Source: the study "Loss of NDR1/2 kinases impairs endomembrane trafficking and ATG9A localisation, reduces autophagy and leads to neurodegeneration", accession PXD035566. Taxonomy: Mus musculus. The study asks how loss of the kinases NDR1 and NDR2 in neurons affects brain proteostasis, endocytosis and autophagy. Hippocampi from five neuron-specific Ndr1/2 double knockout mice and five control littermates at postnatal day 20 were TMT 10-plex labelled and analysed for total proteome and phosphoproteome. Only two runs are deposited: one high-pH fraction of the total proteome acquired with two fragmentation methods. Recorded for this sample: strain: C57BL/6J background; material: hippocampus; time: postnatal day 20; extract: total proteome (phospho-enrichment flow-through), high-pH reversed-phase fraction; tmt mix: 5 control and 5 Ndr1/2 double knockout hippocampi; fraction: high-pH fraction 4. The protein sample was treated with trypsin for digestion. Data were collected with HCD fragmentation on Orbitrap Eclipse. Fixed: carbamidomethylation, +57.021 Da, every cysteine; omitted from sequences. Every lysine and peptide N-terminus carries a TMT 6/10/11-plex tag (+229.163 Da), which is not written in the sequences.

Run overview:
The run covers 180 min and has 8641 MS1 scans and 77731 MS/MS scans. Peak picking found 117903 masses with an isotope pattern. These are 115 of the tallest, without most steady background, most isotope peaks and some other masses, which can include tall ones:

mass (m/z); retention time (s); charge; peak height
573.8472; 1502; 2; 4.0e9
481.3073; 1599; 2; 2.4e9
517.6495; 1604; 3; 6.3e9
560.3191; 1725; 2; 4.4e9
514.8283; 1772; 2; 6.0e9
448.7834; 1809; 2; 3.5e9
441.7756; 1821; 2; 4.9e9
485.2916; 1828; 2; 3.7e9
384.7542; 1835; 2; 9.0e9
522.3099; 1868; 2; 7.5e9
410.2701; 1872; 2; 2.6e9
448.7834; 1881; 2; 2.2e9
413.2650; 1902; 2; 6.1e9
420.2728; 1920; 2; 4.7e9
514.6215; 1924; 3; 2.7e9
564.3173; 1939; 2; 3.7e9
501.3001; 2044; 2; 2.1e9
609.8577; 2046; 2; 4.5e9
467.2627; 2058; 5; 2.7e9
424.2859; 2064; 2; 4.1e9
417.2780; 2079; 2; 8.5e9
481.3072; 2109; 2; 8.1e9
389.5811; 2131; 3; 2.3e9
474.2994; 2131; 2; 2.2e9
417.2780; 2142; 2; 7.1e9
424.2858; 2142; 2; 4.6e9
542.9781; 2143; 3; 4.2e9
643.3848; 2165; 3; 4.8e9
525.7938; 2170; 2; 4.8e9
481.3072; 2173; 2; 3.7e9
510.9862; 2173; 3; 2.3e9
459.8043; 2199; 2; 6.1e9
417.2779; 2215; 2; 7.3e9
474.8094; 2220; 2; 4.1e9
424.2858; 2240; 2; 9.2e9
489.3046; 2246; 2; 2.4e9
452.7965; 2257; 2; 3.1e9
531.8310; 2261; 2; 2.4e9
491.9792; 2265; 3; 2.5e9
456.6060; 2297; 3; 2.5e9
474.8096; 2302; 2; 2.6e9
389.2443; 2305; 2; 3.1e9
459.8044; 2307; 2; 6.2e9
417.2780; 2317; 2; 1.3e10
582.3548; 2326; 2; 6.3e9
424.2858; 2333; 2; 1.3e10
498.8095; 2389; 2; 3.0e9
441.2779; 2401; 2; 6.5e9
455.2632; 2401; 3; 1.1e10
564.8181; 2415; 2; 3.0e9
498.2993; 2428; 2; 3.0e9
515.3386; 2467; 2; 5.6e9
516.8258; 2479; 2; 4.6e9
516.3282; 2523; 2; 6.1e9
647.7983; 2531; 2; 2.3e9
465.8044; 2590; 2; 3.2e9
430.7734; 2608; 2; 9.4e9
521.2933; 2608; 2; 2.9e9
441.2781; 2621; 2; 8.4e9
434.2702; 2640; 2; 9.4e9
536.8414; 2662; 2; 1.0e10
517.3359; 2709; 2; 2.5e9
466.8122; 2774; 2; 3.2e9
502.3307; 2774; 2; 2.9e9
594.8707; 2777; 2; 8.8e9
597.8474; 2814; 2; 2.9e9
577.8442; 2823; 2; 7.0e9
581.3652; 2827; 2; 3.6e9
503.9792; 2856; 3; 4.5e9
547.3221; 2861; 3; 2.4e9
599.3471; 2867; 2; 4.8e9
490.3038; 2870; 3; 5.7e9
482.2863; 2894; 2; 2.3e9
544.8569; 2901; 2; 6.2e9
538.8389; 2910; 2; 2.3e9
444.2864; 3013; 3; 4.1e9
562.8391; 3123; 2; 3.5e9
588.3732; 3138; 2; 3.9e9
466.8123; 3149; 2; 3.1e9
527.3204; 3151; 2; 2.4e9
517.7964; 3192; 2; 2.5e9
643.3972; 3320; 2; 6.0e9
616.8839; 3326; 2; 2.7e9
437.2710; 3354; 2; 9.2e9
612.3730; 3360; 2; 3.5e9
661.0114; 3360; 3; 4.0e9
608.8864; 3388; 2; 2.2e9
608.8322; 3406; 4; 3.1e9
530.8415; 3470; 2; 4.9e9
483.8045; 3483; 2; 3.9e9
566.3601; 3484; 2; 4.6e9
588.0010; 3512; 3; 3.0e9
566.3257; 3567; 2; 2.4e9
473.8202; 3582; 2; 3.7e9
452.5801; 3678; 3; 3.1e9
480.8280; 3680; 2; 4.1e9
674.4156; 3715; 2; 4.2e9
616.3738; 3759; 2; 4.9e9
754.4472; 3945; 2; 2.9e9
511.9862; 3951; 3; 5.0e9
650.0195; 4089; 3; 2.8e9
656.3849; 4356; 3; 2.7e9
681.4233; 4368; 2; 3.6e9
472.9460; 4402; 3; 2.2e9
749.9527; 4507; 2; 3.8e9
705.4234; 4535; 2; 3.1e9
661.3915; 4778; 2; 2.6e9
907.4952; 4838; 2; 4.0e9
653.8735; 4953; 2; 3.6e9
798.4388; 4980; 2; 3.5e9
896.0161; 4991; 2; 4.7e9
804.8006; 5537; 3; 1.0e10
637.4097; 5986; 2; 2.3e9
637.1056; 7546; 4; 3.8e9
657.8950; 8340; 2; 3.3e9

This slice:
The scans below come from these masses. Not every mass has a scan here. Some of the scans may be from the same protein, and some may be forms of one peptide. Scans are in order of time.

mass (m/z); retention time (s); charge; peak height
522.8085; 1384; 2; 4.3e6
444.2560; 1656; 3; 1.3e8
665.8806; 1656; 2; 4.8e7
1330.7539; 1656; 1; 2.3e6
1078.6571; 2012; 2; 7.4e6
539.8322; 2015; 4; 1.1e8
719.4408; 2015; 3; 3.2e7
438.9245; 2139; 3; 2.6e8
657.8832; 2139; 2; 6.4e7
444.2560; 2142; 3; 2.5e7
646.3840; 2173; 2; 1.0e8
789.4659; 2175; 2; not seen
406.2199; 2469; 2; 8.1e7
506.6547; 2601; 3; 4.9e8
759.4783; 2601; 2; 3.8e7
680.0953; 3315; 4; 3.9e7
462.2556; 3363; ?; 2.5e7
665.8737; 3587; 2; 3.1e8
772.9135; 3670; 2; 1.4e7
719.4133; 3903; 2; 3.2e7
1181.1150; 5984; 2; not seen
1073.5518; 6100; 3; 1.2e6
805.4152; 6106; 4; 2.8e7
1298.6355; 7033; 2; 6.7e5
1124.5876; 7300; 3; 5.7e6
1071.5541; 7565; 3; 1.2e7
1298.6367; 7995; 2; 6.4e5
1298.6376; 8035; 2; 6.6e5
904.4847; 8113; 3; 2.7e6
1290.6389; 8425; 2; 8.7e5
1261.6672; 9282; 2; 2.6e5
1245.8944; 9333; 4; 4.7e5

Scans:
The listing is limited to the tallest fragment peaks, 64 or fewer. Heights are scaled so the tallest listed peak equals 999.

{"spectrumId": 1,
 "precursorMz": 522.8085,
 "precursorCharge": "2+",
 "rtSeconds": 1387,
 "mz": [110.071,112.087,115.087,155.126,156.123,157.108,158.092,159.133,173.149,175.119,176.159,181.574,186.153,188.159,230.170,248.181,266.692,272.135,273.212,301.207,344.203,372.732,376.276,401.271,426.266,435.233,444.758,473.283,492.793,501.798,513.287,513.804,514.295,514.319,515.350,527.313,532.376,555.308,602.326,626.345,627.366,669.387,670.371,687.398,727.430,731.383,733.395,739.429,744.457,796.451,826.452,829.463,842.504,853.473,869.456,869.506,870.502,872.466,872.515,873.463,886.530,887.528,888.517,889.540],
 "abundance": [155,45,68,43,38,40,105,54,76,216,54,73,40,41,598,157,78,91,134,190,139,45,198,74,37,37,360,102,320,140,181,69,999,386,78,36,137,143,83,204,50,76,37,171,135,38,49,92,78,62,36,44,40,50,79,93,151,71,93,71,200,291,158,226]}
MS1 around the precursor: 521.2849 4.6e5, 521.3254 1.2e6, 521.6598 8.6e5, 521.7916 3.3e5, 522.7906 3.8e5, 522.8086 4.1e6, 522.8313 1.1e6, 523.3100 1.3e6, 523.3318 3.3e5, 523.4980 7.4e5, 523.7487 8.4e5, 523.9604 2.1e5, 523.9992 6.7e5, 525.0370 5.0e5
Interpreted peaks:
- immonium R-NH3, 112.087
- y1-H2O, 157.108
- y1-NH3, 158.092
- y1, 175.119
- tag ion, 230.170
- y3-NH3, 272.135
- b2-NH3, 426.266
- y5, 473.283
- precursor-H2O 2+, 513.804
- precursor-NH3 2+, 514.295
- b3-NH3, 555.308
- y6, 602.326
- b4-NH3, 626.345
- b5-NH3, 739.429
- b6-NH3, 796.451
- a7, 842.504
- b7-NH3, 853.473
- b7, 870.502
First choice: GREALGGR [fairly high, 90%]
From: Microtubule-associated protein 1A (Map1a, Q9QYR6)

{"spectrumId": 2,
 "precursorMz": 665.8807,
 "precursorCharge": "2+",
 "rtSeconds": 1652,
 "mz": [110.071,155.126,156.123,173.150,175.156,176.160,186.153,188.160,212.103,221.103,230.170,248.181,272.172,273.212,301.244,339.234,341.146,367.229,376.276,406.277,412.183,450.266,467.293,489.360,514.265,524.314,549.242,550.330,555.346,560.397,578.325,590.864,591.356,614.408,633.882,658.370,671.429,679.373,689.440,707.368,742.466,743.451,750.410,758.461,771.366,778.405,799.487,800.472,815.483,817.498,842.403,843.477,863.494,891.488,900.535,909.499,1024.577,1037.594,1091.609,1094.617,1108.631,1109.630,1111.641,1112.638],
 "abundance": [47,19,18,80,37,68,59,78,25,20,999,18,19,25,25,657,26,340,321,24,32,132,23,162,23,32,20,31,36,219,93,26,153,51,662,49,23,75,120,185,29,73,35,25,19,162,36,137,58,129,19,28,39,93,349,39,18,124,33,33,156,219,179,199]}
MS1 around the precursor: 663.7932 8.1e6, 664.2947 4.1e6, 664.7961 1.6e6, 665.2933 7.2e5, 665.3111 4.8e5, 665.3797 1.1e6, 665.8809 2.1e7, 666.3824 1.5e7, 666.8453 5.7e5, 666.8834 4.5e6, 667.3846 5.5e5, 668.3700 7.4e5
Interpreted peaks:
- immonium H, 110.071
- tag ion, 230.170
- a1, 339.234
- b1, 367.229
- y1, 376.276
- b2-CH4SO, 450.266
- y2, 489.360
- b2, 514.265
- y3, 560.397
- b3-CH4SO, 578.325
- precursor-CH4SO 2+, 633.882
- y4-H2O, 671.429
- y4, 689.440
- b4-CH4SO, 707.368
- b4, 771.366
- b5-CH4SO, 778.405
- y5-H2O, 799.487
- y5-NH3, 800.472
- y5, 817.498
- b5, 842.403
- b6-CH4SO, 891.488
- y6-CH4SO, 900.535
First choice: HM[Oxidation]QEALK [high, 99%]
From: Microtubule-associated protein 1A (Map1a, Q9QYR6)

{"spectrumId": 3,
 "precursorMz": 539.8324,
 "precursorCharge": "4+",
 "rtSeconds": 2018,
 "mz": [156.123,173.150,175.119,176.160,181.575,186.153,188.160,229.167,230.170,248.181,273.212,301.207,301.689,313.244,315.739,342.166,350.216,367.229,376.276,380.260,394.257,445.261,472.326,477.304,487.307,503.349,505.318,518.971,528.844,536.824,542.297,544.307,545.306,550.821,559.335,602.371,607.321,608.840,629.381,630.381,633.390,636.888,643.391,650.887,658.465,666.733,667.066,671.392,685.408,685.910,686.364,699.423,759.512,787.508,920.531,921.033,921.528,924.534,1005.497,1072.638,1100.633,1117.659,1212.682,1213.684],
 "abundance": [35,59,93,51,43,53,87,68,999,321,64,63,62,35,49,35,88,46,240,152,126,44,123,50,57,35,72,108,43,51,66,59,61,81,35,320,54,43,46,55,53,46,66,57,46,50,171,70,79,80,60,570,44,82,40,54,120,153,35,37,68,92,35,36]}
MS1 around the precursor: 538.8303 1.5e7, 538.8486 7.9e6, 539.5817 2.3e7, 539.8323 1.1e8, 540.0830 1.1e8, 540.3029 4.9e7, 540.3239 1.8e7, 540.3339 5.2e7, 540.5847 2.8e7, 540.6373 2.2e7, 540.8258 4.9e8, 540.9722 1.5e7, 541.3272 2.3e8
Interpreted peaks:
- tag ion, 230.170
- a1, 273.212
- b1, 301.207
- y3 2+, 301.689
- y4 2+, 350.216
- y1, 376.276
- b3 2+, 394.257
- y2-H2O, 487.307
- y2, 505.318
- y5 2+, 528.844
- b6 2+, 550.821
- y3, 602.371
- y7 2+, 636.888
- b2, 658.465
- internal-KEPS, 671.392
- y8 2+, 685.408
- y8 2+ isotope, 685.910
- y4, 699.423
- a3, 759.512
- b3, 787.508
- a6, 1072.638
- b6, 1100.633
First choice: AKEPSEKPPEK [high, 99%]
From: Microtubule-associated protein 1A (Map1a, Q9QYR6)

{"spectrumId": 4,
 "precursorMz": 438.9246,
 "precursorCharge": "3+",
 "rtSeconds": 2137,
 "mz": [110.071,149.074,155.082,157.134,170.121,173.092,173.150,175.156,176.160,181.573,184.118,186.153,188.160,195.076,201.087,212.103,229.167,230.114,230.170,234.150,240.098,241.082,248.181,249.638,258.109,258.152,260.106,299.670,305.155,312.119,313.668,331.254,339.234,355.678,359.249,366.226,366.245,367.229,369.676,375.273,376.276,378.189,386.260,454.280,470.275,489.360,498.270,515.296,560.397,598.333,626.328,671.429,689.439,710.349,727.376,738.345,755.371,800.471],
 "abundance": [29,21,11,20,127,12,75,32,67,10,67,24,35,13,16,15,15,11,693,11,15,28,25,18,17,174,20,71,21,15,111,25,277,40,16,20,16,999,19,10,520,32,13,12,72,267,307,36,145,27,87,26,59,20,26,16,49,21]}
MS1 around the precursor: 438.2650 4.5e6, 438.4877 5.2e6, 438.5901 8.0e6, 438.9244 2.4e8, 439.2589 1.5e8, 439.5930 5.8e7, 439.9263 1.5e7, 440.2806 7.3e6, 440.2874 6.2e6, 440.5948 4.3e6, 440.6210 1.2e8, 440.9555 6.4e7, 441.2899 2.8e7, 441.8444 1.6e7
Relative to scan 2, this peptide measures about 15.99 Da lighter. The peaks in common include that scan's b1, y1, y2, y3 and y4. Moved by the same mass: scan 2's b2 to 498.270, b4 to 755.371.
Interpreted peaks:
- immonium H, 110.071
- internal-EA-CO, 173.092
- b1 2+, 184.118
- internal-EA, 201.087
- internal-QE-CO, 230.114
- tag ion, 230.170
- internal-QE-H2O, 240.098
- b2 2+, 249.638
- internal-QE, 258.109
- internal-MQ, 260.106
- b3-NH3 2+, 305.155
- b3 2+, 313.668
- a1, 339.234
- y1-NH3, 359.249
- b1, 367.229
- b4-NH3 2+, 369.676
- y1, 376.276
- b4 2+, 378.189
- a2, 470.275
- y2, 489.360
- b2, 498.270
- y3, 560.397
- a3, 598.333
- b3, 626.328
- y4-H2O, 671.429
- y4, 689.439
- a4, 727.376
- b4-NH3, 738.345
- b4, 755.371
- y5-NH3, 800.471
First choice: HMQEALK [high, 99%]
From: Microtubule-associated protein 1A (Map1a, Q9QYR6)

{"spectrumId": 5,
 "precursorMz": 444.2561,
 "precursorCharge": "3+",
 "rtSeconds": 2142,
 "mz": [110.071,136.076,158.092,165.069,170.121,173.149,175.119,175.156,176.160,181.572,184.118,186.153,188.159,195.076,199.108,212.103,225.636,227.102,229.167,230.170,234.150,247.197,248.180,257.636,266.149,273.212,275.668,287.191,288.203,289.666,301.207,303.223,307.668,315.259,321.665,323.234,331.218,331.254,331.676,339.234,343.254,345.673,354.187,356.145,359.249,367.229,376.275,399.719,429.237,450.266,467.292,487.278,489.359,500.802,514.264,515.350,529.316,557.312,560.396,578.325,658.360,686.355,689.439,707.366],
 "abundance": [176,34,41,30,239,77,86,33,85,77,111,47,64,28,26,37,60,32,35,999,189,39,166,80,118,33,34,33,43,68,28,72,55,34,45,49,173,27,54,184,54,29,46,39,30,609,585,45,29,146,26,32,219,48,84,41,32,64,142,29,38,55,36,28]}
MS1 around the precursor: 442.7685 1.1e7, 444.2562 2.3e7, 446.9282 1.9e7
The same neutral mass as scan 2, at another charge, but 8 min later. Shared peaks include scan 2's b1, b2, y1, y2, y3 and y4.
Interpreted peaks:
- immonium H, 110.071
- b1 2+, 184.118
- tag ion, 230.170
- b2 2+, 257.636
- b3 2+, 321.665
- a1, 339.234
- y1-NH3, 359.249
- b1, 367.229
- y1, 376.275
- b2-CH4SO, 450.266
- y2, 489.359
- b2, 514.264
- y3, 560.396
- b3-CH4SO, 578.325
- y4, 689.439
- b4-CH4SO, 707.366
First choice: HM[Oxidation]QEALK [high, 99%]
From: Microtubule-associated protein 1A (Map1a, Q9QYR6)

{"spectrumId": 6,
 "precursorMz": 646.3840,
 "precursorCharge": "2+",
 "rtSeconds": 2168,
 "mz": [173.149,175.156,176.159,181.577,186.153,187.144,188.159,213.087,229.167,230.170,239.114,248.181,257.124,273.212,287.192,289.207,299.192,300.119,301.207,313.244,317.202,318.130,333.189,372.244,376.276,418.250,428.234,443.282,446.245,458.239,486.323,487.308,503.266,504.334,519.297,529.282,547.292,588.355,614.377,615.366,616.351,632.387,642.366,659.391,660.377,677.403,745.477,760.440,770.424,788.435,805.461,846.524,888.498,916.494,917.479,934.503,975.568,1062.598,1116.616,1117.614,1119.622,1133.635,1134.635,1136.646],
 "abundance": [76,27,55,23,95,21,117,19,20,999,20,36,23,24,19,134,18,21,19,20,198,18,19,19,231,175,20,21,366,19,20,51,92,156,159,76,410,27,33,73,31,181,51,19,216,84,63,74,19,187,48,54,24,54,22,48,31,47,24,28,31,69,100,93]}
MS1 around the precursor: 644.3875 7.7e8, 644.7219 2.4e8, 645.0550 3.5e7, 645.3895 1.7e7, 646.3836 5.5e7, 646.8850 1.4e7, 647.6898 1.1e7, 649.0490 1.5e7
Interpreted peaks:
- tag ion, 230.170
- internal-QQ, 257.124
- a1, 289.207
- b1, 317.202
- y1, 376.276
- a2, 418.250
- b2-H2O, 428.234
- b2, 446.245
- y2-H2O, 486.323
- y2-NH3, 487.308
- y2, 504.334
- a3, 519.297
- b3-H2O, 529.282
- b3, 547.292
- y3-NH3, 615.366
- y3, 632.387
- b4-H2O, 642.366
- b4, 660.377
- y4, 745.477
- a5, 760.440
- b5-H2O, 770.424
- b5, 788.435
- y5, 846.524
- a6, 888.498
- b6, 916.494
- y6, 975.568
First choice: SETLQQK [high, 99%]
From: Microtubule-associated protein 1A (Map1a, Q9QYR6)

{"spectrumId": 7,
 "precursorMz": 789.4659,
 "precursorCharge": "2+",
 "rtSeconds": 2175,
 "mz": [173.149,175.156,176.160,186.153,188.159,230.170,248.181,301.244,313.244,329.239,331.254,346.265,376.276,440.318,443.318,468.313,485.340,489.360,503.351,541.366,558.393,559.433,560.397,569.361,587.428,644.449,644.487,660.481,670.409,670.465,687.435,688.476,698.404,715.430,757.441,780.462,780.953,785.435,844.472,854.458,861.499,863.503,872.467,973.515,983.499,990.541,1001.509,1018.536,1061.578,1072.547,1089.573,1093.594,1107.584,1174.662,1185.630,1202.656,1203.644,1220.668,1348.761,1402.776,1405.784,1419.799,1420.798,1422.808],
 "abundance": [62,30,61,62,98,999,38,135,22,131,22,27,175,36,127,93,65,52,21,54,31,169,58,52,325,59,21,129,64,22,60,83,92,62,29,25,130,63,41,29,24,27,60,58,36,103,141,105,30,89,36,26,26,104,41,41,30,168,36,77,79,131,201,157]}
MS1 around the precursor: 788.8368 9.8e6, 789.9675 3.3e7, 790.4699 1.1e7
Interpreted peaks:
- tag ion, 230.170
- a1, 301.244
- b1, 329.239
- y1, 376.276
- b2-NH3, 468.313
- b2, 485.340
- y2, 489.360
- a3, 558.393
- y3, 560.397
- b3-NH3, 569.361
- a4, 687.435
- b4-NH3, 698.404
- b4, 715.430
- precursor-H2O 2+, 780.462
- precursor-NH3 2+, 780.953
- b5-NH3, 785.435
- y6, 863.503
- b6-NH3, 872.467
- a7, 990.541
- b7-NH3, 1001.509
- b7, 1018.536
- a8, 1061.578
- b8-NH3, 1072.547
- b8, 1089.573
- y8, 1093.594
- a9, 1174.662
- b9-NH3, 1185.630
- b9, 1202.656
First choice: VRTESSEALK [high, 99%]
From: Microtubule-associated protein 1A (Map1a, Q9QYR6)

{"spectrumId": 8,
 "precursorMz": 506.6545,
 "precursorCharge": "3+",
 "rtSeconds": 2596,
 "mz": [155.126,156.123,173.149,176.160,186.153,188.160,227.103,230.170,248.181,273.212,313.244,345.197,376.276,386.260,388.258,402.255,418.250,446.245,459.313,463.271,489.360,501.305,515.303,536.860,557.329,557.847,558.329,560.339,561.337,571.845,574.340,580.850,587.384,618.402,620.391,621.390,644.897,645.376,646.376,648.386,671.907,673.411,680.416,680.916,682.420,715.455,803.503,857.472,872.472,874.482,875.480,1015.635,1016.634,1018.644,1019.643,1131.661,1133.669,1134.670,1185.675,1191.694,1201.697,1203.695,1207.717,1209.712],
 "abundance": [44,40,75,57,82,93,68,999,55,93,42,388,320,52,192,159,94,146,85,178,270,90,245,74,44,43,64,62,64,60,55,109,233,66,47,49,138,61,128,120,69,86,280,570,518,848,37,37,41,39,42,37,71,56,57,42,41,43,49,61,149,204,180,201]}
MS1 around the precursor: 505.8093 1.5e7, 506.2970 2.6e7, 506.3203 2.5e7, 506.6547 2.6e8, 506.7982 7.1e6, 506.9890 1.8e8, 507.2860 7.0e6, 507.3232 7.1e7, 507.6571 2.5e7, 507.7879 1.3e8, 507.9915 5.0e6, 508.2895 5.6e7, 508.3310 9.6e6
Interpreted peaks:
- tag ion, 230.170
- b1, 345.197
- y1, 376.276
- b3 2+, 402.255
- a2, 418.250
- b2, 446.245
- y2, 489.360
- b5 2+, 515.303
- y5 2+, 536.860
- b6 2+, 571.845
- y6 2+, 587.384
- y3, 618.402
- y4, 715.455
- b3, 803.503
First choice: DTKPELK [high, 99%]
From: Microtubule-associated protein 1A (Map1a, Q9QYR6)

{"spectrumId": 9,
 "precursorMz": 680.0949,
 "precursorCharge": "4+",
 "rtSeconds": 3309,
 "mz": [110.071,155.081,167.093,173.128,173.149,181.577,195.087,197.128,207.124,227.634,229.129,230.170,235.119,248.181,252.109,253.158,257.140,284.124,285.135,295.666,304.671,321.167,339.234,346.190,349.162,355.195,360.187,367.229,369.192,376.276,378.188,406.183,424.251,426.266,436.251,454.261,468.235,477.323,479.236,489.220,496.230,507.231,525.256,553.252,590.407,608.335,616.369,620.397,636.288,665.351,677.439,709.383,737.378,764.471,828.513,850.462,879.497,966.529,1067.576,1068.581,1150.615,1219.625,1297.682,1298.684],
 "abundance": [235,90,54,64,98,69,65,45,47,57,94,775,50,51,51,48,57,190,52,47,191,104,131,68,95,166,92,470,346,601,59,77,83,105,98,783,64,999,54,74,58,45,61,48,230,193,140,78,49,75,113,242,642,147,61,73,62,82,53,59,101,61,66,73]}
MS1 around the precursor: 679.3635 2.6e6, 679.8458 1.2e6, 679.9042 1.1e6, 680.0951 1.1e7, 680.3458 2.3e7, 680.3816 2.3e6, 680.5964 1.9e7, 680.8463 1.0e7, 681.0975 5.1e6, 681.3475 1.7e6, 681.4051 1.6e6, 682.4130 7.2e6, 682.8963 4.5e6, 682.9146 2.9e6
Interpreted peaks:
- immonium H, 110.071
- internal-PG, 155.081
- internal-GH-CO, 167.093
- internal-GH, 195.087
- b2 2+, 227.634
- tag ion, 230.170
- internal-GGH, 252.109
- internal-HF-CO, 257.140
- internal-PGE, 284.124
- internal-HF, 285.135
- b4-H2O 2+, 295.666
- b4 2+, 304.671
- a1, 339.234
- internal-PGGH, 349.162
- b5-H2O 2+, 360.187
- b1, 367.229
- b5 2+, 369.192
- y1, 376.276
- a2, 426.266
- b2-H2O, 436.251
- b2, 454.261
- y2, 477.323
- internal-PGGHF, 496.230
- y3, 590.407
- b4, 608.335
- y4, 677.439
- a5, 709.383
- b5, 737.378
- y5, 764.471
- b6, 850.462
- y6, 879.497
- y7, 966.529
- y8, 1067.576
- y8 isotope, 1068.581
- y9-CH4SO, 1150.615
- b11, 1219.625
- y10-CH4SO, 1297.682
- y10-CH4SO isotope, 1298.684
First choice: HSPGEITGPGGHFM[Oxidation]TSDSSLTK [high, 99%]
From: Microtubule-associated protein 1A (Map1a, Q9QYR6)

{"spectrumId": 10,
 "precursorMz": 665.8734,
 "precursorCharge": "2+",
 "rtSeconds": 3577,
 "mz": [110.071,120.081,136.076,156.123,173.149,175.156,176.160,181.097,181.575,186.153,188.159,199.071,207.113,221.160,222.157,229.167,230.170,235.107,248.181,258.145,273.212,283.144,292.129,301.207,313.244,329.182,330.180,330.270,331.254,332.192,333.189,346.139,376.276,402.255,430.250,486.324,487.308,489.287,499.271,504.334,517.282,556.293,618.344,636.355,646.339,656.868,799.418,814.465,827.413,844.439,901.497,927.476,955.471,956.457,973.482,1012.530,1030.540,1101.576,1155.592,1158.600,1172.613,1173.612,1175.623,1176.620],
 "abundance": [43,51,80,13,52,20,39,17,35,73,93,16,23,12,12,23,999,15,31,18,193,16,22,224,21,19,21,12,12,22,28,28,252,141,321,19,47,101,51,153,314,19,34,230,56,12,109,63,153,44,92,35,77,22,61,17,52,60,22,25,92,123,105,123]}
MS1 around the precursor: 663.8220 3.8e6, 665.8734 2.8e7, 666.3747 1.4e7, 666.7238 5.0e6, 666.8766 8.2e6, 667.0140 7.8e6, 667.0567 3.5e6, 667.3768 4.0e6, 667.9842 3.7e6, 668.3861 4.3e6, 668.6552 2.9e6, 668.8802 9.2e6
Interpreted peaks:
- immonium F, 120.081
- immonium Y, 136.076
- internal-SF-CO, 207.113
- tag ion, 230.170
- internal-SF, 235.107
- a1, 273.212
- internal-YQ, 292.129
- b1, 301.207
- y1, 376.276
- a2, 402.255
- b2, 430.250
- y2-H2O, 486.324
- y2-NH3, 487.308
- a3, 489.287
- b3-H2O, 499.271
- y2, 504.334
- b3, 517.282
- b4-H2O, 646.339
- precursor-H2O 2+, 656.868
- a5, 799.418
- y4, 814.465
- b5, 827.413
- y5, 901.497
- a6, 927.476
- b6, 955.471
- y6-H2O, 1012.530
- y6, 1030.540
First choice: AESFYQK [high, 99%]
From: Microtubule-associated protein 1A (Map1a, Q9QYR6)

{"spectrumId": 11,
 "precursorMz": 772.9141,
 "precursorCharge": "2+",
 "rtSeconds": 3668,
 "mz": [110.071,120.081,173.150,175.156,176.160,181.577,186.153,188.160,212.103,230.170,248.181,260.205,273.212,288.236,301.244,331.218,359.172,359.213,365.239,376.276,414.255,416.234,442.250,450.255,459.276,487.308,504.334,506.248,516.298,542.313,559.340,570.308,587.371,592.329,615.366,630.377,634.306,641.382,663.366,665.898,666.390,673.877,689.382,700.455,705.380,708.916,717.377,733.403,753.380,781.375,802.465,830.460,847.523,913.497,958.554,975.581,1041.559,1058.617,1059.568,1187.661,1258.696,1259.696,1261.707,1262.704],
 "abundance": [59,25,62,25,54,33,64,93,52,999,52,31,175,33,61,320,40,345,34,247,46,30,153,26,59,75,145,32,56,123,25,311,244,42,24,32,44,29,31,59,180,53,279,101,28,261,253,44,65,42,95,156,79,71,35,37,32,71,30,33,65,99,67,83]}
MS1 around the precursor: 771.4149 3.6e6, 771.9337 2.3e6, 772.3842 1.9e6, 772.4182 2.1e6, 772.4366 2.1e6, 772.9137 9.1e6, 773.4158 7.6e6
Interpreted peaks:
- immonium F, 120.081
- tag ion, 230.170
- a1, 331.218
- b1, 359.213
- y1, 376.276
- b2-CH4SO, 442.250
- y2-NH3, 487.308
- y2, 504.334
- b2, 506.248
- b3-CH4SO, 570.308
- y3-CH4SO, 587.371
- b3, 634.306
- y4-CH4SO, 700.455
- b4-CH4SO, 717.377
- a4, 753.380
- b4, 781.375
- b5-CH4SO, 830.460
- y5-CH4SO, 847.523
- y6-CH4SO, 975.581
First choice: EM[Oxidation]QFLM[Oxidation]QK [high, 99%]
From: Microtubule-associated protein 1A (Map1a, Q9QYR6)

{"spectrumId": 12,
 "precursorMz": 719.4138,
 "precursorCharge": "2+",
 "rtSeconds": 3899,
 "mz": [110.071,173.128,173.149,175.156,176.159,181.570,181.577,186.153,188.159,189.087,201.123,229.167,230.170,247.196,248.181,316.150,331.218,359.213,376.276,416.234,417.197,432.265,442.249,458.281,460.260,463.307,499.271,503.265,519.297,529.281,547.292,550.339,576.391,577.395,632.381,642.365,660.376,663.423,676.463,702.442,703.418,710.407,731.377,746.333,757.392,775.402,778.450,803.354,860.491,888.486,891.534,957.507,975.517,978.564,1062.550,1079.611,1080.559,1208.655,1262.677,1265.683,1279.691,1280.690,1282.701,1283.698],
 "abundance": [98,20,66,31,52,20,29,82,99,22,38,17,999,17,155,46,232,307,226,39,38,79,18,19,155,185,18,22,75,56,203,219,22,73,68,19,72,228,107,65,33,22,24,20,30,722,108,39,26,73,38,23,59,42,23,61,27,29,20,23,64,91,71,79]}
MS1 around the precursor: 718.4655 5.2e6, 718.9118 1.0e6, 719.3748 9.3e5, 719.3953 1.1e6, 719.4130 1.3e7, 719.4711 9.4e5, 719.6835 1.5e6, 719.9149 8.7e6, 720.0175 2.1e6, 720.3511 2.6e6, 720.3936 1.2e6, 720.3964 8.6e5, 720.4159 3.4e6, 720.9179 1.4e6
Interpreted peaks:
- internal-SL-CO, 173.128
- internal-TS, 189.087
- internal-SL, 201.123
- tag ion, 230.170
- internal-SLD, 316.150
- a1, 331.218
- b1, 359.213
- y1, 376.276
- internal-TSLD, 417.197
- a2, 432.265
- b2-H2O, 442.249
- b2, 460.260
- y2, 463.307
- a3, 519.297
- b3-H2O, 529.281
- b3, 547.292
- y3, 550.339
- a4, 632.381
- b4-H2O, 642.365
- b4, 660.376
- y4, 663.423
- precursor-H2O 2+, 710.407
- b5-H2O, 757.392
- b5, 775.402
- y5, 778.450
- a6, 860.491
- b6, 888.486
- y6, 891.534
- b7-H2O, 957.507
- b7, 975.517
- y7, 978.564
- b8, 1062.550
- y8, 1079.611
First choice: ETSLDISSK [high, 99%]
From: Microtubule-associated protein 1A (Map1a, Q9QYR6)

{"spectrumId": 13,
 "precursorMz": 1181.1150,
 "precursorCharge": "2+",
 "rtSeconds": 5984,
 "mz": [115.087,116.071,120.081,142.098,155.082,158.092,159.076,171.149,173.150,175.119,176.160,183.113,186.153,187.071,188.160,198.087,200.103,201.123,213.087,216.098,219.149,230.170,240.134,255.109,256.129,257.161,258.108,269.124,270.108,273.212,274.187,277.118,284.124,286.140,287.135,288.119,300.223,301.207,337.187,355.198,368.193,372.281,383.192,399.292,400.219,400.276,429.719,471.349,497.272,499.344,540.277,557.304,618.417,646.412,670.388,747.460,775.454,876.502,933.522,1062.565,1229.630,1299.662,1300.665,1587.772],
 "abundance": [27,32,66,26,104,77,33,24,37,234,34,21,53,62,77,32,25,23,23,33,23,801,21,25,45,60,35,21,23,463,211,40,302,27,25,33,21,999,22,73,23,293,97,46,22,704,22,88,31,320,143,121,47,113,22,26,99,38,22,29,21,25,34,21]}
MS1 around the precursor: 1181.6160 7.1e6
Interpreted peaks:
- immonium F, 120.081
- internal-PG, 155.082
- y1-NH3, 158.092
- internal-TG, 159.076
- y1, 175.119
- internal-SL-H2O, 183.113
- internal-GE, 187.071
- internal-ASG-H2O, 198.087
- internal-AGA, 200.103
- internal-SL, 201.123
- internal-ASG, 216.098
- tag ion, 230.170
- y2-NH3, 257.161
- internal-GEA, 258.108
- internal-ETG-H2O, 270.108
- a1, 273.212
- y2, 274.187
- internal-FE, 277.118
- internal-PGE, 284.124
- internal-GEV, 286.140
- internal-GAAS, 287.135
- internal-ETG, 288.119
- b1, 301.207
- internal-GSLP, 355.198
- a2, 372.281
- internal-PGEV, 383.192
- b2, 400.276
- a3, 471.349
- b3, 499.344
- y5-NH3, 540.277
- y5, 557.304
- a4, 618.417
- b4, 646.412
- y6, 670.388
- a5, 747.460
- b5, 775.454
- b6, 876.502
- b7, 933.522
- b8, 1062.565
- y15, 1299.662
- y15 isotope, 1300.665
First choice: AVVFETGEAGAASGAGSLPGEVR [high, 99%]
From: Microtubule-associated protein 1A (Map1a, Q9QYR6)

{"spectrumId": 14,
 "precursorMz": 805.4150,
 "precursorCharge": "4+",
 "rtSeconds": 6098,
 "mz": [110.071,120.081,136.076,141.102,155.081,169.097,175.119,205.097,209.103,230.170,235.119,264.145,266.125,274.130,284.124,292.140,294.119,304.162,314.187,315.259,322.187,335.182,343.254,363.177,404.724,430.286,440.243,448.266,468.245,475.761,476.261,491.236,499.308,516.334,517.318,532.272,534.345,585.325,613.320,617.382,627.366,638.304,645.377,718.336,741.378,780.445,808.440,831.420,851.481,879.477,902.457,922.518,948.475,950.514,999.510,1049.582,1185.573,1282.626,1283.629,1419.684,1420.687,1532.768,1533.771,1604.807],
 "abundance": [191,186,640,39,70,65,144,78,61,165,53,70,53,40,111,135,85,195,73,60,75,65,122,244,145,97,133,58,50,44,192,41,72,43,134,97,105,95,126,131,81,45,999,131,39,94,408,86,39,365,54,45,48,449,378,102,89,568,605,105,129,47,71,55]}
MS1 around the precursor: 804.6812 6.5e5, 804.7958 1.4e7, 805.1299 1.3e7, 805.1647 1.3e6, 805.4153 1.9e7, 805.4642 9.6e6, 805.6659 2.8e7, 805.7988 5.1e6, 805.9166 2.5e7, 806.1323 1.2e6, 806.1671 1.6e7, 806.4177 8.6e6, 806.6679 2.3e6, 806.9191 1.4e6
Interpreted peaks:
- immonium H, 110.071
- immonium F, 120.081
- immonium Y, 136.076
- internal-AP-CO, 141.102
- internal-PG, 155.081
- internal-AP, 169.097
- y1, 175.119
- internal-FG, 205.097
- internal-HA, 209.103
- tag ion, 230.170
- internal-HP, 235.119
- internal-GHA, 266.125
- internal-PGE, 284.124
- internal-PGH, 292.140
- y2, 304.162
- a1, 315.259
- internal-HAL, 322.187
- b1, 343.254
- internal-APGH, 363.177
- b2, 430.286
- internal-PALGE, 468.245
- internal-PGHAL, 476.261
- b3-H2O, 499.308
- b3, 517.318
- y4, 532.272
- internal-PGHALH, 613.320
- a4, 617.382
- b4-H2O, 627.366
- b4, 645.377
- y6, 718.336
- a5, 780.445
- b5, 808.440
- y7, 831.420
- a6, 851.481
- b6, 879.477
- y8, 902.457
- a7, 922.518
- b7, 950.514
- y9, 999.510
- b8, 1049.582
- y11, 1185.573
- y12, 1282.626
- y12 isotope, 1283.629
- y13, 1419.684
- y13 isotope, 1420.687
- y14, 1532.768
- y14 isotope, 1533.771
First choice: LSSQYAAVFGAPGHALHPGEPALGEVEER [high, 99%]
From: Microtubule-associated protein 1A (Map1a, Q9QYR6)

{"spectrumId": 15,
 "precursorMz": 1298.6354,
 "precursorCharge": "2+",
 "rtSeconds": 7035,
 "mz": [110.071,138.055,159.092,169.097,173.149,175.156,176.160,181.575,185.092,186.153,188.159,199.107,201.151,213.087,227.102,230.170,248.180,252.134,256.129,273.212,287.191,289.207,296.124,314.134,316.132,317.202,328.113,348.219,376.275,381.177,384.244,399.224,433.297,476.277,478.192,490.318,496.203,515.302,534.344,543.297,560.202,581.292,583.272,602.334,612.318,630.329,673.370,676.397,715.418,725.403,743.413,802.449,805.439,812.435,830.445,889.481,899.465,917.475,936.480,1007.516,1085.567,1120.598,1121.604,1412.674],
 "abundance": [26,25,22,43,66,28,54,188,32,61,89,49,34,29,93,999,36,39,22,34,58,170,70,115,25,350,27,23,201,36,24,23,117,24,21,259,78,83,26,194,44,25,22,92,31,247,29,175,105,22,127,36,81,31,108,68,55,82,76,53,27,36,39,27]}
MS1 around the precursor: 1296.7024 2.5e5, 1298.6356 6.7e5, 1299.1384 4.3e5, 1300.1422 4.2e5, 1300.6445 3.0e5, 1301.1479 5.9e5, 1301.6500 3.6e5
Interpreted peaks:
- immonium W, 159.092
- internal-PA, 169.097
- internal-SP, 185.092
- internal-PE-CO, 199.107
- internal-PE, 227.102
- tag ion, 230.170
- internal-SPA, 256.129
- a1, 289.207
- internal-PES-H2O, 296.124
- internal-PES, 314.134
- internal-EW, 316.132
- b1, 317.202
- y1, 376.275
- y2, 433.297
- y3, 490.318
- a3, 515.302
- b3, 543.297
- internal-PAM[Oxidation]ED, 560.202
- a4, 602.334
- b4-H2O, 612.318
- b4, 630.329
- y4, 676.397
- a5, 715.418
- b5-H2O, 725.403
- b5, 743.413
- a6, 802.449
- y5, 805.439
- b6-H2O, 812.435
- b6, 830.445
- a7, 889.481
- b7-H2O, 899.465
- b7, 917.475
- y6, 936.480
- y7, 1007.516
- b9, 1085.567
- y8, 1120.598
- y8 isotope, 1121.604
- b12-CH4SO, 1412.674
First choice: SPESLSSPAM[Oxidation]EDLAMEWGGK [high, 99%]
From: Microtubule-associated protein 1A (Map1a, Q9QYR6)

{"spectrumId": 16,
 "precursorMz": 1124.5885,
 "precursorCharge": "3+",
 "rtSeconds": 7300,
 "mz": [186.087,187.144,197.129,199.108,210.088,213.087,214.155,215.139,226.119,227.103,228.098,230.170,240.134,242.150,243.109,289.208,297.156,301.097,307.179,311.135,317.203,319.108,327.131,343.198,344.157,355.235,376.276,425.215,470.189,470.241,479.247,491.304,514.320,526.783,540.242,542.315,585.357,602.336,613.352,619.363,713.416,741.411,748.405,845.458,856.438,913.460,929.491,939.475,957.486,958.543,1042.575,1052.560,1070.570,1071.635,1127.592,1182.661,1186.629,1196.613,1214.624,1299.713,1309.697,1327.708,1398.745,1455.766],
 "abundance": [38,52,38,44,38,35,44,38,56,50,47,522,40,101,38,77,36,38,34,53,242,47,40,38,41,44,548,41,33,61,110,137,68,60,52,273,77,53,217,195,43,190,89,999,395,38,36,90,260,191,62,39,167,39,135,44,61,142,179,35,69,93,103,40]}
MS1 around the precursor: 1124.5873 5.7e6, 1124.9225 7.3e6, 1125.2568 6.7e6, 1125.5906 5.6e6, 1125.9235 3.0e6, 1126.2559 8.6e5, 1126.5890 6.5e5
Interpreted peaks:
- internal-GQ, 186.087
- internal-TL-CO, 187.144
- internal-TL-H2O, 197.129
- internal-PE-CO, 199.108
- internal-IQ-CO, 214.155
- internal-TL, 215.139
- internal-PQ, 226.119
- internal-PE, 227.103
- tag ion, 230.170
- internal-IQ, 242.150
- internal-GGQ, 243.109
- a1, 289.208
- internal-PQA, 297.156
- internal-TGC-H2O, 301.097
- b1, 317.203
- internal-TGC, 319.108
- internal-TIQ, 343.198
- internal-GGQT, 344.157
- internal-IQL, 355.235
- y1, 376.276
- internal-PQAQ, 425.215
- internal-PEQD, 470.189
- y2, 491.304
- a3, 514.320
- internal-PQAQD, 540.242
- b3, 542.315
- a4, 585.357
- y3-NH3, 602.336
- b4, 613.352
- y3, 619.363
- a5, 713.416
- b5, 741.411
- y4, 748.405
- y5, 845.458
- b6, 856.438
- a7, 929.491
- b7-H2O, 939.475
- b7, 957.486
- y6, 958.543
- a8, 1042.575
- b8-H2O, 1052.560
- b8, 1070.570
- y7, 1071.635
- b9, 1127.592
- y8-NH3, 1182.661
- a10, 1186.629
- b10-H2O, 1196.613
- b10, 1214.624
- a11, 1299.713
- b11-H2O, 1309.697
- b11, 1327.708
- b12, 1398.745
- b13, 1455.766
First choice: SPQAQDTLGSLAGGQTGCTIQLLPEQDK [high, 99%]
From: Microtubule-associated protein 1A (Map1a, Q9QYR6)

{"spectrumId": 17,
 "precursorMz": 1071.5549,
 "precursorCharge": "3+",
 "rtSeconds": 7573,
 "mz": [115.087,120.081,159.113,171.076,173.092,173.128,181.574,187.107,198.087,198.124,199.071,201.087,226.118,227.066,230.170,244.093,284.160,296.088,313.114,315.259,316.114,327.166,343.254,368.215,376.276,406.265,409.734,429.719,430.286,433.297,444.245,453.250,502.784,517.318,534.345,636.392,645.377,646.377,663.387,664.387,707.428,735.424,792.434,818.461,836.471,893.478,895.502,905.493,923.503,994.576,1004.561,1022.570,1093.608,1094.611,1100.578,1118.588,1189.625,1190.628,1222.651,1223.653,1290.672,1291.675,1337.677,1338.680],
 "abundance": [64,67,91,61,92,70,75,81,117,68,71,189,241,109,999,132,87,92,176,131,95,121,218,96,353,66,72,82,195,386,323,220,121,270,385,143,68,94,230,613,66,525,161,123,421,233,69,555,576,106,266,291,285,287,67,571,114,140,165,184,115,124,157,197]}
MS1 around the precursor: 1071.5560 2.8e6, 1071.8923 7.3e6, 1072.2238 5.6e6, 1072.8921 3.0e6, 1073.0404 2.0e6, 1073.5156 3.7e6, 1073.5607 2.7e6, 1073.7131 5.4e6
Interpreted peaks:
- immonium F, 120.081
- internal-SV-CO, 159.113
- internal-AT, 173.092
- internal-SV, 187.107
- internal-PQ-CO, 198.124
- internal-AE, 201.087
- internal-PQ, 226.118
- tag ion, 230.170
- internal-DQ, 244.093
- a1, 315.259
- internal-AED, 316.114
- internal-PQT, 327.166
- b1, 343.254
- y1, 376.276
- b2, 430.286
- y2, 433.297
- b3, 517.318
- y3, 534.345
- a4, 636.392
- y4-H2O, 645.377
- b4-H2O, 646.377
- y4, 663.387
- b4, 664.387
- a5, 707.428
- b5, 735.424
- y5, 792.434
- b6-H2O, 818.461
- b6, 836.471
- y6, 893.478
- a7, 895.502
- b7-H2O, 905.493
- b7, 923.503
- a8, 994.576
- b8-H2O, 1004.561
- b8, 1022.570
- b9, 1093.608
- b9 isotope, 1094.611
- y8-H2O, 1100.578
- y8, 1118.588
- y9, 1189.625
- y9 isotope, 1190.628
- b10, 1222.651
- b10 isotope, 1223.653
- y10, 1290.672
- y10 isotope, 1291.675
- b11, 1337.677
- b11 isotope, 1338.680
First choice: LSSFATSVAEDQSVASLTAPQTEETGK [high, 99%]
From: Microtubule-associated protein 1A (Map1a, Q9QYR6)

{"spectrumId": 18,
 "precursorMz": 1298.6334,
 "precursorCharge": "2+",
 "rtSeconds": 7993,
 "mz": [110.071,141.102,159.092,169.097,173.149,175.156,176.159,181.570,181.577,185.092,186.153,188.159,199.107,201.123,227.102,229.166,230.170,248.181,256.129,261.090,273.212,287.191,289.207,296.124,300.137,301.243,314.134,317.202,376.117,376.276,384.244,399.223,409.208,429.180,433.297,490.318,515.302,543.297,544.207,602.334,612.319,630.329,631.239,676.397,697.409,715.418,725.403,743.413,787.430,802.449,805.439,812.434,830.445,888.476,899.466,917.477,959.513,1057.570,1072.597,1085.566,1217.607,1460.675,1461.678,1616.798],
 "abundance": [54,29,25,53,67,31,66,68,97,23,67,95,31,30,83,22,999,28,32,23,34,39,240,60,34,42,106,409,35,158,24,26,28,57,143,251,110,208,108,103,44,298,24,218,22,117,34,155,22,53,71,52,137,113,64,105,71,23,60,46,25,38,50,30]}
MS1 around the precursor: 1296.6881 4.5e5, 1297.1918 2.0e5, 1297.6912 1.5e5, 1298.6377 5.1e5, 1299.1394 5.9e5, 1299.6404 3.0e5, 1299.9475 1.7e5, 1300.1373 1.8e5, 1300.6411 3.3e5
Same precursor as scan 15, but 16 min later. A modification may sit on another residue here, which would move the fragments between the two sites. Recurring here: that scan's b6, b7, b9, y1, y2, y3, y4 and y5.
Interpreted peaks:
- internal-PA-CO, 141.102
- immonium W, 159.092
- internal-PA, 169.097
- internal-SP, 185.092
- internal-PE-CO, 199.107
- internal-SL, 201.123
- internal-PE, 227.102
- tag ion, 230.170
- internal-SPA, 256.129
- internal-ME, 261.090
- a1, 289.207
- internal-PES-H2O, 296.124
- internal-PAM, 300.137
- internal-PES, 314.134
- b1, 317.202
- internal-MED, 376.117
- y1, 376.276
- internal-PAME, 429.180
- y2, 433.297
- y3, 490.318
- a3, 515.302
- b3, 543.297
- internal-PAMED, 544.207
- a4, 602.334
- b4-H2O, 612.319
- b4, 630.329
- y4, 676.397
- a5, 715.418
- b5-H2O, 725.403
- b5, 743.413
- y5-H2O, 787.430
- a6, 802.449
- y5, 805.439
- b6-H2O, 812.434
- b6, 830.445
- y6-CH4SO, 888.476
- b7-H2O, 899.466
- b7, 917.477
- y7-CH4SO, 959.513
- a9, 1057.570
- y8-CH4SO, 1072.597
- b9, 1085.566
- b12, 1460.675
- b12 isotope, 1461.678
First choice: SPESLSSPAMEDLAM[Oxidation]EWGGK [fairly high, 90%]; else SPESLSSPAM[Oxidation]EDLAMEWGGK [very low, 5%]
Localization is not certain.
From: Microtubule-associated protein 1A (Map1a, Q9QYR6)

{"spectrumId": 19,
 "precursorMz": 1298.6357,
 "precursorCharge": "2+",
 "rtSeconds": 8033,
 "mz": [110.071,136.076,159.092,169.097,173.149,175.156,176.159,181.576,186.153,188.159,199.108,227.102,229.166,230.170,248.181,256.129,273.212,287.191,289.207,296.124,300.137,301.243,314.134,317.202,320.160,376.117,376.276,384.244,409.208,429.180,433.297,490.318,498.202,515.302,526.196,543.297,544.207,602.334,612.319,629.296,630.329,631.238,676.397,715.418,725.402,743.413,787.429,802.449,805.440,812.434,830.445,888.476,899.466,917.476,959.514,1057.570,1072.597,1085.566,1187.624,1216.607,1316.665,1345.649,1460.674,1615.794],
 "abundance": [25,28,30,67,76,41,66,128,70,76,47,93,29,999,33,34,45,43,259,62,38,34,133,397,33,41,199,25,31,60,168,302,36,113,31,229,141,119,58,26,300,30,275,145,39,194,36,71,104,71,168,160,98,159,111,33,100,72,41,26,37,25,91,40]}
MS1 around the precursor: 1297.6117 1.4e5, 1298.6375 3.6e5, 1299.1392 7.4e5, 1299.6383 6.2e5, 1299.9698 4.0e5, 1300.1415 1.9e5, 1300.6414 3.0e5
The same precursor as scan 15, but 17 min later. A modification may sit on another residue here, which would move the fragments between the two sites. The peaks in common include scan 15's b6, b7, b9, y1, y2, y3, y4 and y5.
Interpreted peaks:
- immonium W, 159.092
- internal-PA, 169.097
- internal-PE-CO, 199.108
- internal-PE, 227.102
- tag ion, 230.170
- internal-SPA, 256.129
- a1, 289.207
- internal-PES-H2O, 296.124
- internal-PAM, 300.137
- internal-PES, 314.134
- b1, 317.202
- internal-MED, 376.117
- y1, 376.276
- internal-PAME, 429.180
- y2, 433.297
- y3, 490.318
- a3, 515.302
- b3, 543.297
- internal-PAMED, 544.207
- a4, 602.334
- b4-H2O, 612.319
- b4, 630.329
- y4, 676.397
- a5, 715.418
- b5-H2O, 725.402
- b5, 743.413
- y5-H2O, 787.429
- a6, 802.449
- y5, 805.440
- b6-H2O, 812.434
- b6, 830.445
- y6-CH4SO, 888.476
- b7-H2O, 899.466
- b7, 917.476
- y7-CH4SO, 959.514
- a9, 1057.570
- y8-CH4SO, 1072.597
- b9, 1085.566
- y9-CH4SO, 1187.624
- b10, 1216.607
- y10-CH4SO, 1316.665
- b11, 1345.649
- b12, 1460.674
- y13-CH4SO, 1615.794
First choice: SPESLSSPAMEDLAM[Oxidation]EWGGK [high, 99%]
From: Microtubule-associated protein 1A (Map1a, Q9QYR6)

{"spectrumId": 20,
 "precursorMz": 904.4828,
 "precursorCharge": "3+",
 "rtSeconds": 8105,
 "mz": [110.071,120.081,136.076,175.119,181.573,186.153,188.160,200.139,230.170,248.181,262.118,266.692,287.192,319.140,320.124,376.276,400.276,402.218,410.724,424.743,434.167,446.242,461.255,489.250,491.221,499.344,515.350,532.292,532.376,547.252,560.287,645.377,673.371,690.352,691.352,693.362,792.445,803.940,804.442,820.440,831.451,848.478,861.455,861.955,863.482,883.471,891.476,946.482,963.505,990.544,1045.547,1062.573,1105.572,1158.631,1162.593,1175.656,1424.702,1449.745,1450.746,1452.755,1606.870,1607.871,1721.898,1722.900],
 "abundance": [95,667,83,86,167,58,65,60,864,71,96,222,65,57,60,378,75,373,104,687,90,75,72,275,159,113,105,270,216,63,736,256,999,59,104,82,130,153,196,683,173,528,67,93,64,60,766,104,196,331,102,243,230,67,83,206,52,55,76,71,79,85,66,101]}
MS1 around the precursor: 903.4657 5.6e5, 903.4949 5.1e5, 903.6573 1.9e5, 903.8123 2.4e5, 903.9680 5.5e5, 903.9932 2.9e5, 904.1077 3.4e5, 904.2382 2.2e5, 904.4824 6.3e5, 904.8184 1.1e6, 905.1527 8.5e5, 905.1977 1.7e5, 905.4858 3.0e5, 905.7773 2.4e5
Interpreted peaks:
- immonium F, 120.081
- tag ion, 230.170
- internal-FN, 262.118
- y2 2+, 266.692
- b1, 287.192
- internal-GFN, 319.140
- internal-N[Deamidated]GF, 320.124
- y1, 376.276
- b2, 402.218
- y6 2+, 424.743
- internal-N[Deamidated]GFN, 434.167
- a3, 461.255
- b3, 489.250
- y2-NH3, 515.350
- a4, 532.292
- y2, 532.376
- b4, 560.287
- a5, 645.377
- b5, 673.371
- a6, 792.445
- y13 2+, 803.940
- y13 2+ isotope, 804.442
- b6, 820.440
- y6-NH3, 831.451
- y6, 848.478
- y14 2+, 861.455
- y14 2+ isotope, 861.955
- a7, 863.482
- b7, 891.476
- y7-NH3, 946.482
- y7, 963.505
- b8, 990.544
- y8-NH3, 1045.547
- y8, 1062.573
- b9, 1105.572
- y9-NH3, 1158.631
- b10, 1162.593
- y9, 1175.656
- y13, 1606.870
- y13 isotope, 1607.871
- y14, 1721.898
- y14 isotope, 1722.900
First choice: GDSALFAVN[Deamidated]GFNILVDGGSDRK [high, 99%]
From: Microtubule-associated protein 1A (Map1a, Q9QYR6)

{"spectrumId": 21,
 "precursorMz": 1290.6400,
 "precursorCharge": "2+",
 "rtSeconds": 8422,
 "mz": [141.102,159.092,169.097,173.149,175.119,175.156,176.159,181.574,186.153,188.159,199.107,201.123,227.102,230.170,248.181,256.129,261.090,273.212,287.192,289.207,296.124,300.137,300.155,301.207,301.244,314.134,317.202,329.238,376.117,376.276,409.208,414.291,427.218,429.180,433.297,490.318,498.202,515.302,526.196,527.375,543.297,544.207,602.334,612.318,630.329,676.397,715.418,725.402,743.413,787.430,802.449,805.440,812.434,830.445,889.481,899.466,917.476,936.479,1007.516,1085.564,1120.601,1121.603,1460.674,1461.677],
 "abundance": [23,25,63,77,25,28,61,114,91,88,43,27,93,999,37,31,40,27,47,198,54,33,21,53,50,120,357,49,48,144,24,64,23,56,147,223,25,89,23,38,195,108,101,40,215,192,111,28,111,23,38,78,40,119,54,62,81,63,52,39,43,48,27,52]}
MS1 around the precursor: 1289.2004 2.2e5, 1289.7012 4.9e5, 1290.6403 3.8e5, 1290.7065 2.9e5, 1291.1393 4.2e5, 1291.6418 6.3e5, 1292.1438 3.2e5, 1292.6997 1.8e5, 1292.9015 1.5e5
Compared with scan 18, this peptide measures about 15.99 Da lighter. Shared peaks include that scan's b7, b9, b12, y1, y2, y3, y4 and y5.
Interpreted peaks:
- internal-PA-CO, 141.102
- immonium W, 159.092
- internal-PA, 169.097
- internal-PE-CO, 199.107
- internal-SL, 201.123
- internal-PE, 227.102
- tag ion, 230.170
- internal-SPA, 256.129
- internal-ME, 261.090
- a1, 289.207
- internal-PES-H2O, 296.124
- internal-PAM, 300.137
- internal-DLA, 300.155
- internal-PES, 314.134
- b1, 317.202
- internal-MED, 376.117
- y1, 376.276
- internal-PESL, 427.218
- internal-PAME, 429.180
- y2, 433.297
- y3, 490.318
- a3, 515.302
- b3, 543.297
- internal-PAMED, 544.207
- a4, 602.334
- b4-H2O, 612.318
- b4, 630.329
- y4, 676.397
- a5, 715.418
- b5-H2O, 725.402
- b5, 743.413
- y5-H2O, 787.430
- a6, 802.449
- y5, 805.440
- b6-H2O, 812.434
- b6, 830.445
- a7, 889.481
- b7-H2O, 899.466
- b7, 917.476
- y6, 936.479
- y7, 1007.516
- b9, 1085.564
- y8, 1120.601
- y8 isotope, 1121.603
- b12, 1460.674
First choice: SPESLSSPAMEDLAMEWGGK [high, 99%]
From: Microtubule-associated protein 1A (Map1a, Q9QYR6)

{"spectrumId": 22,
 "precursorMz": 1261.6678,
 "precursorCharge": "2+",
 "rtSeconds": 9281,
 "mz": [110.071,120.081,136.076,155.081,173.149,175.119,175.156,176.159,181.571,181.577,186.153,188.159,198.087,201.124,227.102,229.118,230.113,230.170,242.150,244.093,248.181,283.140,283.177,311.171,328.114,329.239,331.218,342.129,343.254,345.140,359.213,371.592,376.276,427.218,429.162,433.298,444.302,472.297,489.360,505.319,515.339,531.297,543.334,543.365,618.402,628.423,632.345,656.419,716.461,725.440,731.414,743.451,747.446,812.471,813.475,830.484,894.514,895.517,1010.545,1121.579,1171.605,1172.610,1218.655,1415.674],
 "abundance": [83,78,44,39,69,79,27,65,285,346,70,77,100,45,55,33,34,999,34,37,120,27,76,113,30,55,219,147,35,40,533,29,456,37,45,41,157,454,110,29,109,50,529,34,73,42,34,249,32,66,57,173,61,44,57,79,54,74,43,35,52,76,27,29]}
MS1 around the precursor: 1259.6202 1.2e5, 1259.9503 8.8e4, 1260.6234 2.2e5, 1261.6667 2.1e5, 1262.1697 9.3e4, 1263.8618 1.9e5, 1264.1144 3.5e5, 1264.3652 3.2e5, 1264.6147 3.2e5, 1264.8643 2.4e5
Interpreted peaks:
- immonium F, 120.081
- internal-LS, 201.124
- internal-PE, 227.102
- internal-DL, 229.118
- internal-TQ, 230.113
- tag ion, 230.170
- internal-QD, 244.093
- a1, 331.218
- internal-PED, 342.129
- internal-TQD, 345.140
- b1, 359.213
- y1, 376.276
- internal-SPED, 429.162
- a2, 444.302
- b2, 472.297
- y2, 489.360
- a3, 515.339
- b3, 543.334
- y3, 618.402
- a4, 628.423
- b4, 656.419
- b5-H2O, 725.440
- b5, 743.451
- y4, 747.446
- b6-H2O, 812.471
- b6, 830.484
- y5, 894.514
- b9, 1171.605
First choice: ELALSSPEDLTQDFEELK [high, 99%]
From: Microtubule-associated protein 1A (Map1a, Q9QYR6)

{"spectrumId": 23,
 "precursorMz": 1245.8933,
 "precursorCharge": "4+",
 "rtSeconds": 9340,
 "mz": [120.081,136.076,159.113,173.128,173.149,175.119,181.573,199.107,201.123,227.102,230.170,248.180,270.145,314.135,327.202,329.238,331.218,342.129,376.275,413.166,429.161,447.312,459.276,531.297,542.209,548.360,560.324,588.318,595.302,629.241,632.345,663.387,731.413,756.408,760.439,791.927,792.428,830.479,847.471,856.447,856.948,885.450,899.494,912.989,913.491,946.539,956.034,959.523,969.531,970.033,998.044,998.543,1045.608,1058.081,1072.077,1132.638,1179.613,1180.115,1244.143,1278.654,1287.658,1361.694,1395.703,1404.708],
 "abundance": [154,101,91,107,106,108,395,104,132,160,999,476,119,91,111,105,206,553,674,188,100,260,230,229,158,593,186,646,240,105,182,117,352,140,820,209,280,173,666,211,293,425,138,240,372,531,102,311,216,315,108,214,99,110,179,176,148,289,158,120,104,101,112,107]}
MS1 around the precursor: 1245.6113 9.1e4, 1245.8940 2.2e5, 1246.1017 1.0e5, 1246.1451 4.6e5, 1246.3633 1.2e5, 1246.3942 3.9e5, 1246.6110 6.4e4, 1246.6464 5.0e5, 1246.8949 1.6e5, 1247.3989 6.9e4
Interpreted peaks:
- immonium F, 120.081
- internal-SL-CO, 173.128
- internal-EP-CO, 199.107
- internal-SL, 201.123
- internal-EP, 227.102
- tag ion, 230.170
- internal-SPE, 314.135
- b1, 331.218
- internal-PED, 342.129
- y1, 376.275
- internal-PEDA, 413.166
- internal-SPED, 429.161
- y2, 447.312
- b2, 459.276
- internal-PEDAE, 542.209
- y3, 548.360
- a3, 560.324
- b3, 588.318
- internal-PEDAES, 629.241
- y4, 663.387
- b5, 756.408
- y5, 760.439
- b10 2+, 791.927
- b10 2+ isotope, 792.428
- y6, 847.471
- b11 2+, 856.447
- b11 2+ isotope, 856.948
- b6, 885.450
- b12 2+, 912.989
- b12 2+ isotope, 913.491
- y7, 946.539
- b13 2+, 969.531
- b13 2+ isotope, 970.033
- b14 2+, 998.044
- b14 2+ isotope, 998.543
- y8, 1045.608
- y9, 1132.638
- b17 2+, 1179.613
- b17 2+ isotope, 1180.115
- b19-NH3 2+, 1278.654
- b21-NH3 2+, 1395.703
First choice: TQEPAEPQKDELLGFTDQSFSPEDAESLSVLSVVSPDTAK with an M+1 precursor [fairly high, 95%]; else TQEPAEPQKDELLGFTDQ[Deamidated]SFSPEDAESLSVLSVVSPDTAK [very low, 5%]
The extra dalton could be deamidation or an isotope peak.
From: Microtubule-associated protein 1A (Map1a, Q9QYR6)

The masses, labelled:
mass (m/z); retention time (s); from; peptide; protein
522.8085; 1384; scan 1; GREALGGR; Map1a
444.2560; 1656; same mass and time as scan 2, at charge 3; HM[Oxidation]QEALK; Map1a
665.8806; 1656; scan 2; HM[Oxidation]QEALK; Map1a
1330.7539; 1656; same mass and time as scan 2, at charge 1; HM[Oxidation]QEALK; Map1a
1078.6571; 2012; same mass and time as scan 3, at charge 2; AKEPSEKPPEK; Map1a
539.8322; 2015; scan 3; AKEPSEKPPEK; Map1a
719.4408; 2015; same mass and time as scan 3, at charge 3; AKEPSEKPPEK; Map1a
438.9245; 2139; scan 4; HMQEALK; Map1a
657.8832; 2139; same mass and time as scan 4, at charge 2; HMQEALK; Map1a
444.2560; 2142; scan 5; HM[Oxidation]QEALK; Map1a
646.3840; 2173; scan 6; SETLQQK; Map1a
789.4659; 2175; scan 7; VRTESSEALK; Map1a
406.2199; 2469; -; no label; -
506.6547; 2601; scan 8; DTKPELK; Map1a
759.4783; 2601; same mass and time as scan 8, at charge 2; DTKPELK; Map1a
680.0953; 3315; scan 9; HSPGEITGPGGHFM[Oxidation]TSDSSLTK; Map1a
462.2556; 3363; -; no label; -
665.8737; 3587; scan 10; AESFYQK; Map1a
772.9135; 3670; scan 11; EM[Oxidation]QFLM[Oxidation]QK; Map1a
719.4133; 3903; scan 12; ETSLDISSK; Map1a
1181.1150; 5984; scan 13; AVVFETGEAGAASGAGSLPGEVR; Map1a
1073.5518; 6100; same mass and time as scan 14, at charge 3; LSSQYAAVFGAPGHALHPGEPALGEVEER; Map1a
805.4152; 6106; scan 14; LSSQYAAVFGAPGHALHPGEPALGEVEER; Map1a
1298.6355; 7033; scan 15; SPESLSSPAM[Oxidation]EDLAMEWGGK; Map1a
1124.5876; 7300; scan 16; SPQAQDTLGSLAGGQTGCTIQLLPEQDK; Map1a
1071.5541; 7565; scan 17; LSSFATSVAEDQSVASLTAPQTEETGK; Map1a
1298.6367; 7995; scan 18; SPESLSSPAMEDLAM[Oxidation]EWGGK (site uncertain); Map1a
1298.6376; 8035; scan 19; SPESLSSPAMEDLAM[Oxidation]EWGGK; Map1a
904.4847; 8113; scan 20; GDSALFAVN[Deamidated]GFNILVDGGSDRK; Map1a
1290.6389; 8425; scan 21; SPESLSSPAMEDLAMEWGGK; Map1a
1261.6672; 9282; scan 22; ELALSSPEDLTQDFEELK; Map1a
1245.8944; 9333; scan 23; TQEPAEPQKDELLGFTDQSFSPEDAESLSVLSVVSPDTAK with an M+1 precursor; Map1a

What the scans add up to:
- Scans 1, 2, 3, 4, 5, 6, 7, 8, 9, 10, 11, 12, 13, 14, 15, 16, 17, 18, 19, 20, 21, 22 and 23: 18 peptides of Microtubule-associated protein 1A (Map1a, Q9QYR6). These scans cover residues 48-69, 211-218, 363-373, 380-389, 451-457, 522-539, 676-689, 694-701, 837-863, 950-978, 1062-1152, 1194-1202, 1288-1329 and 1349-1355 of its 2776 residues.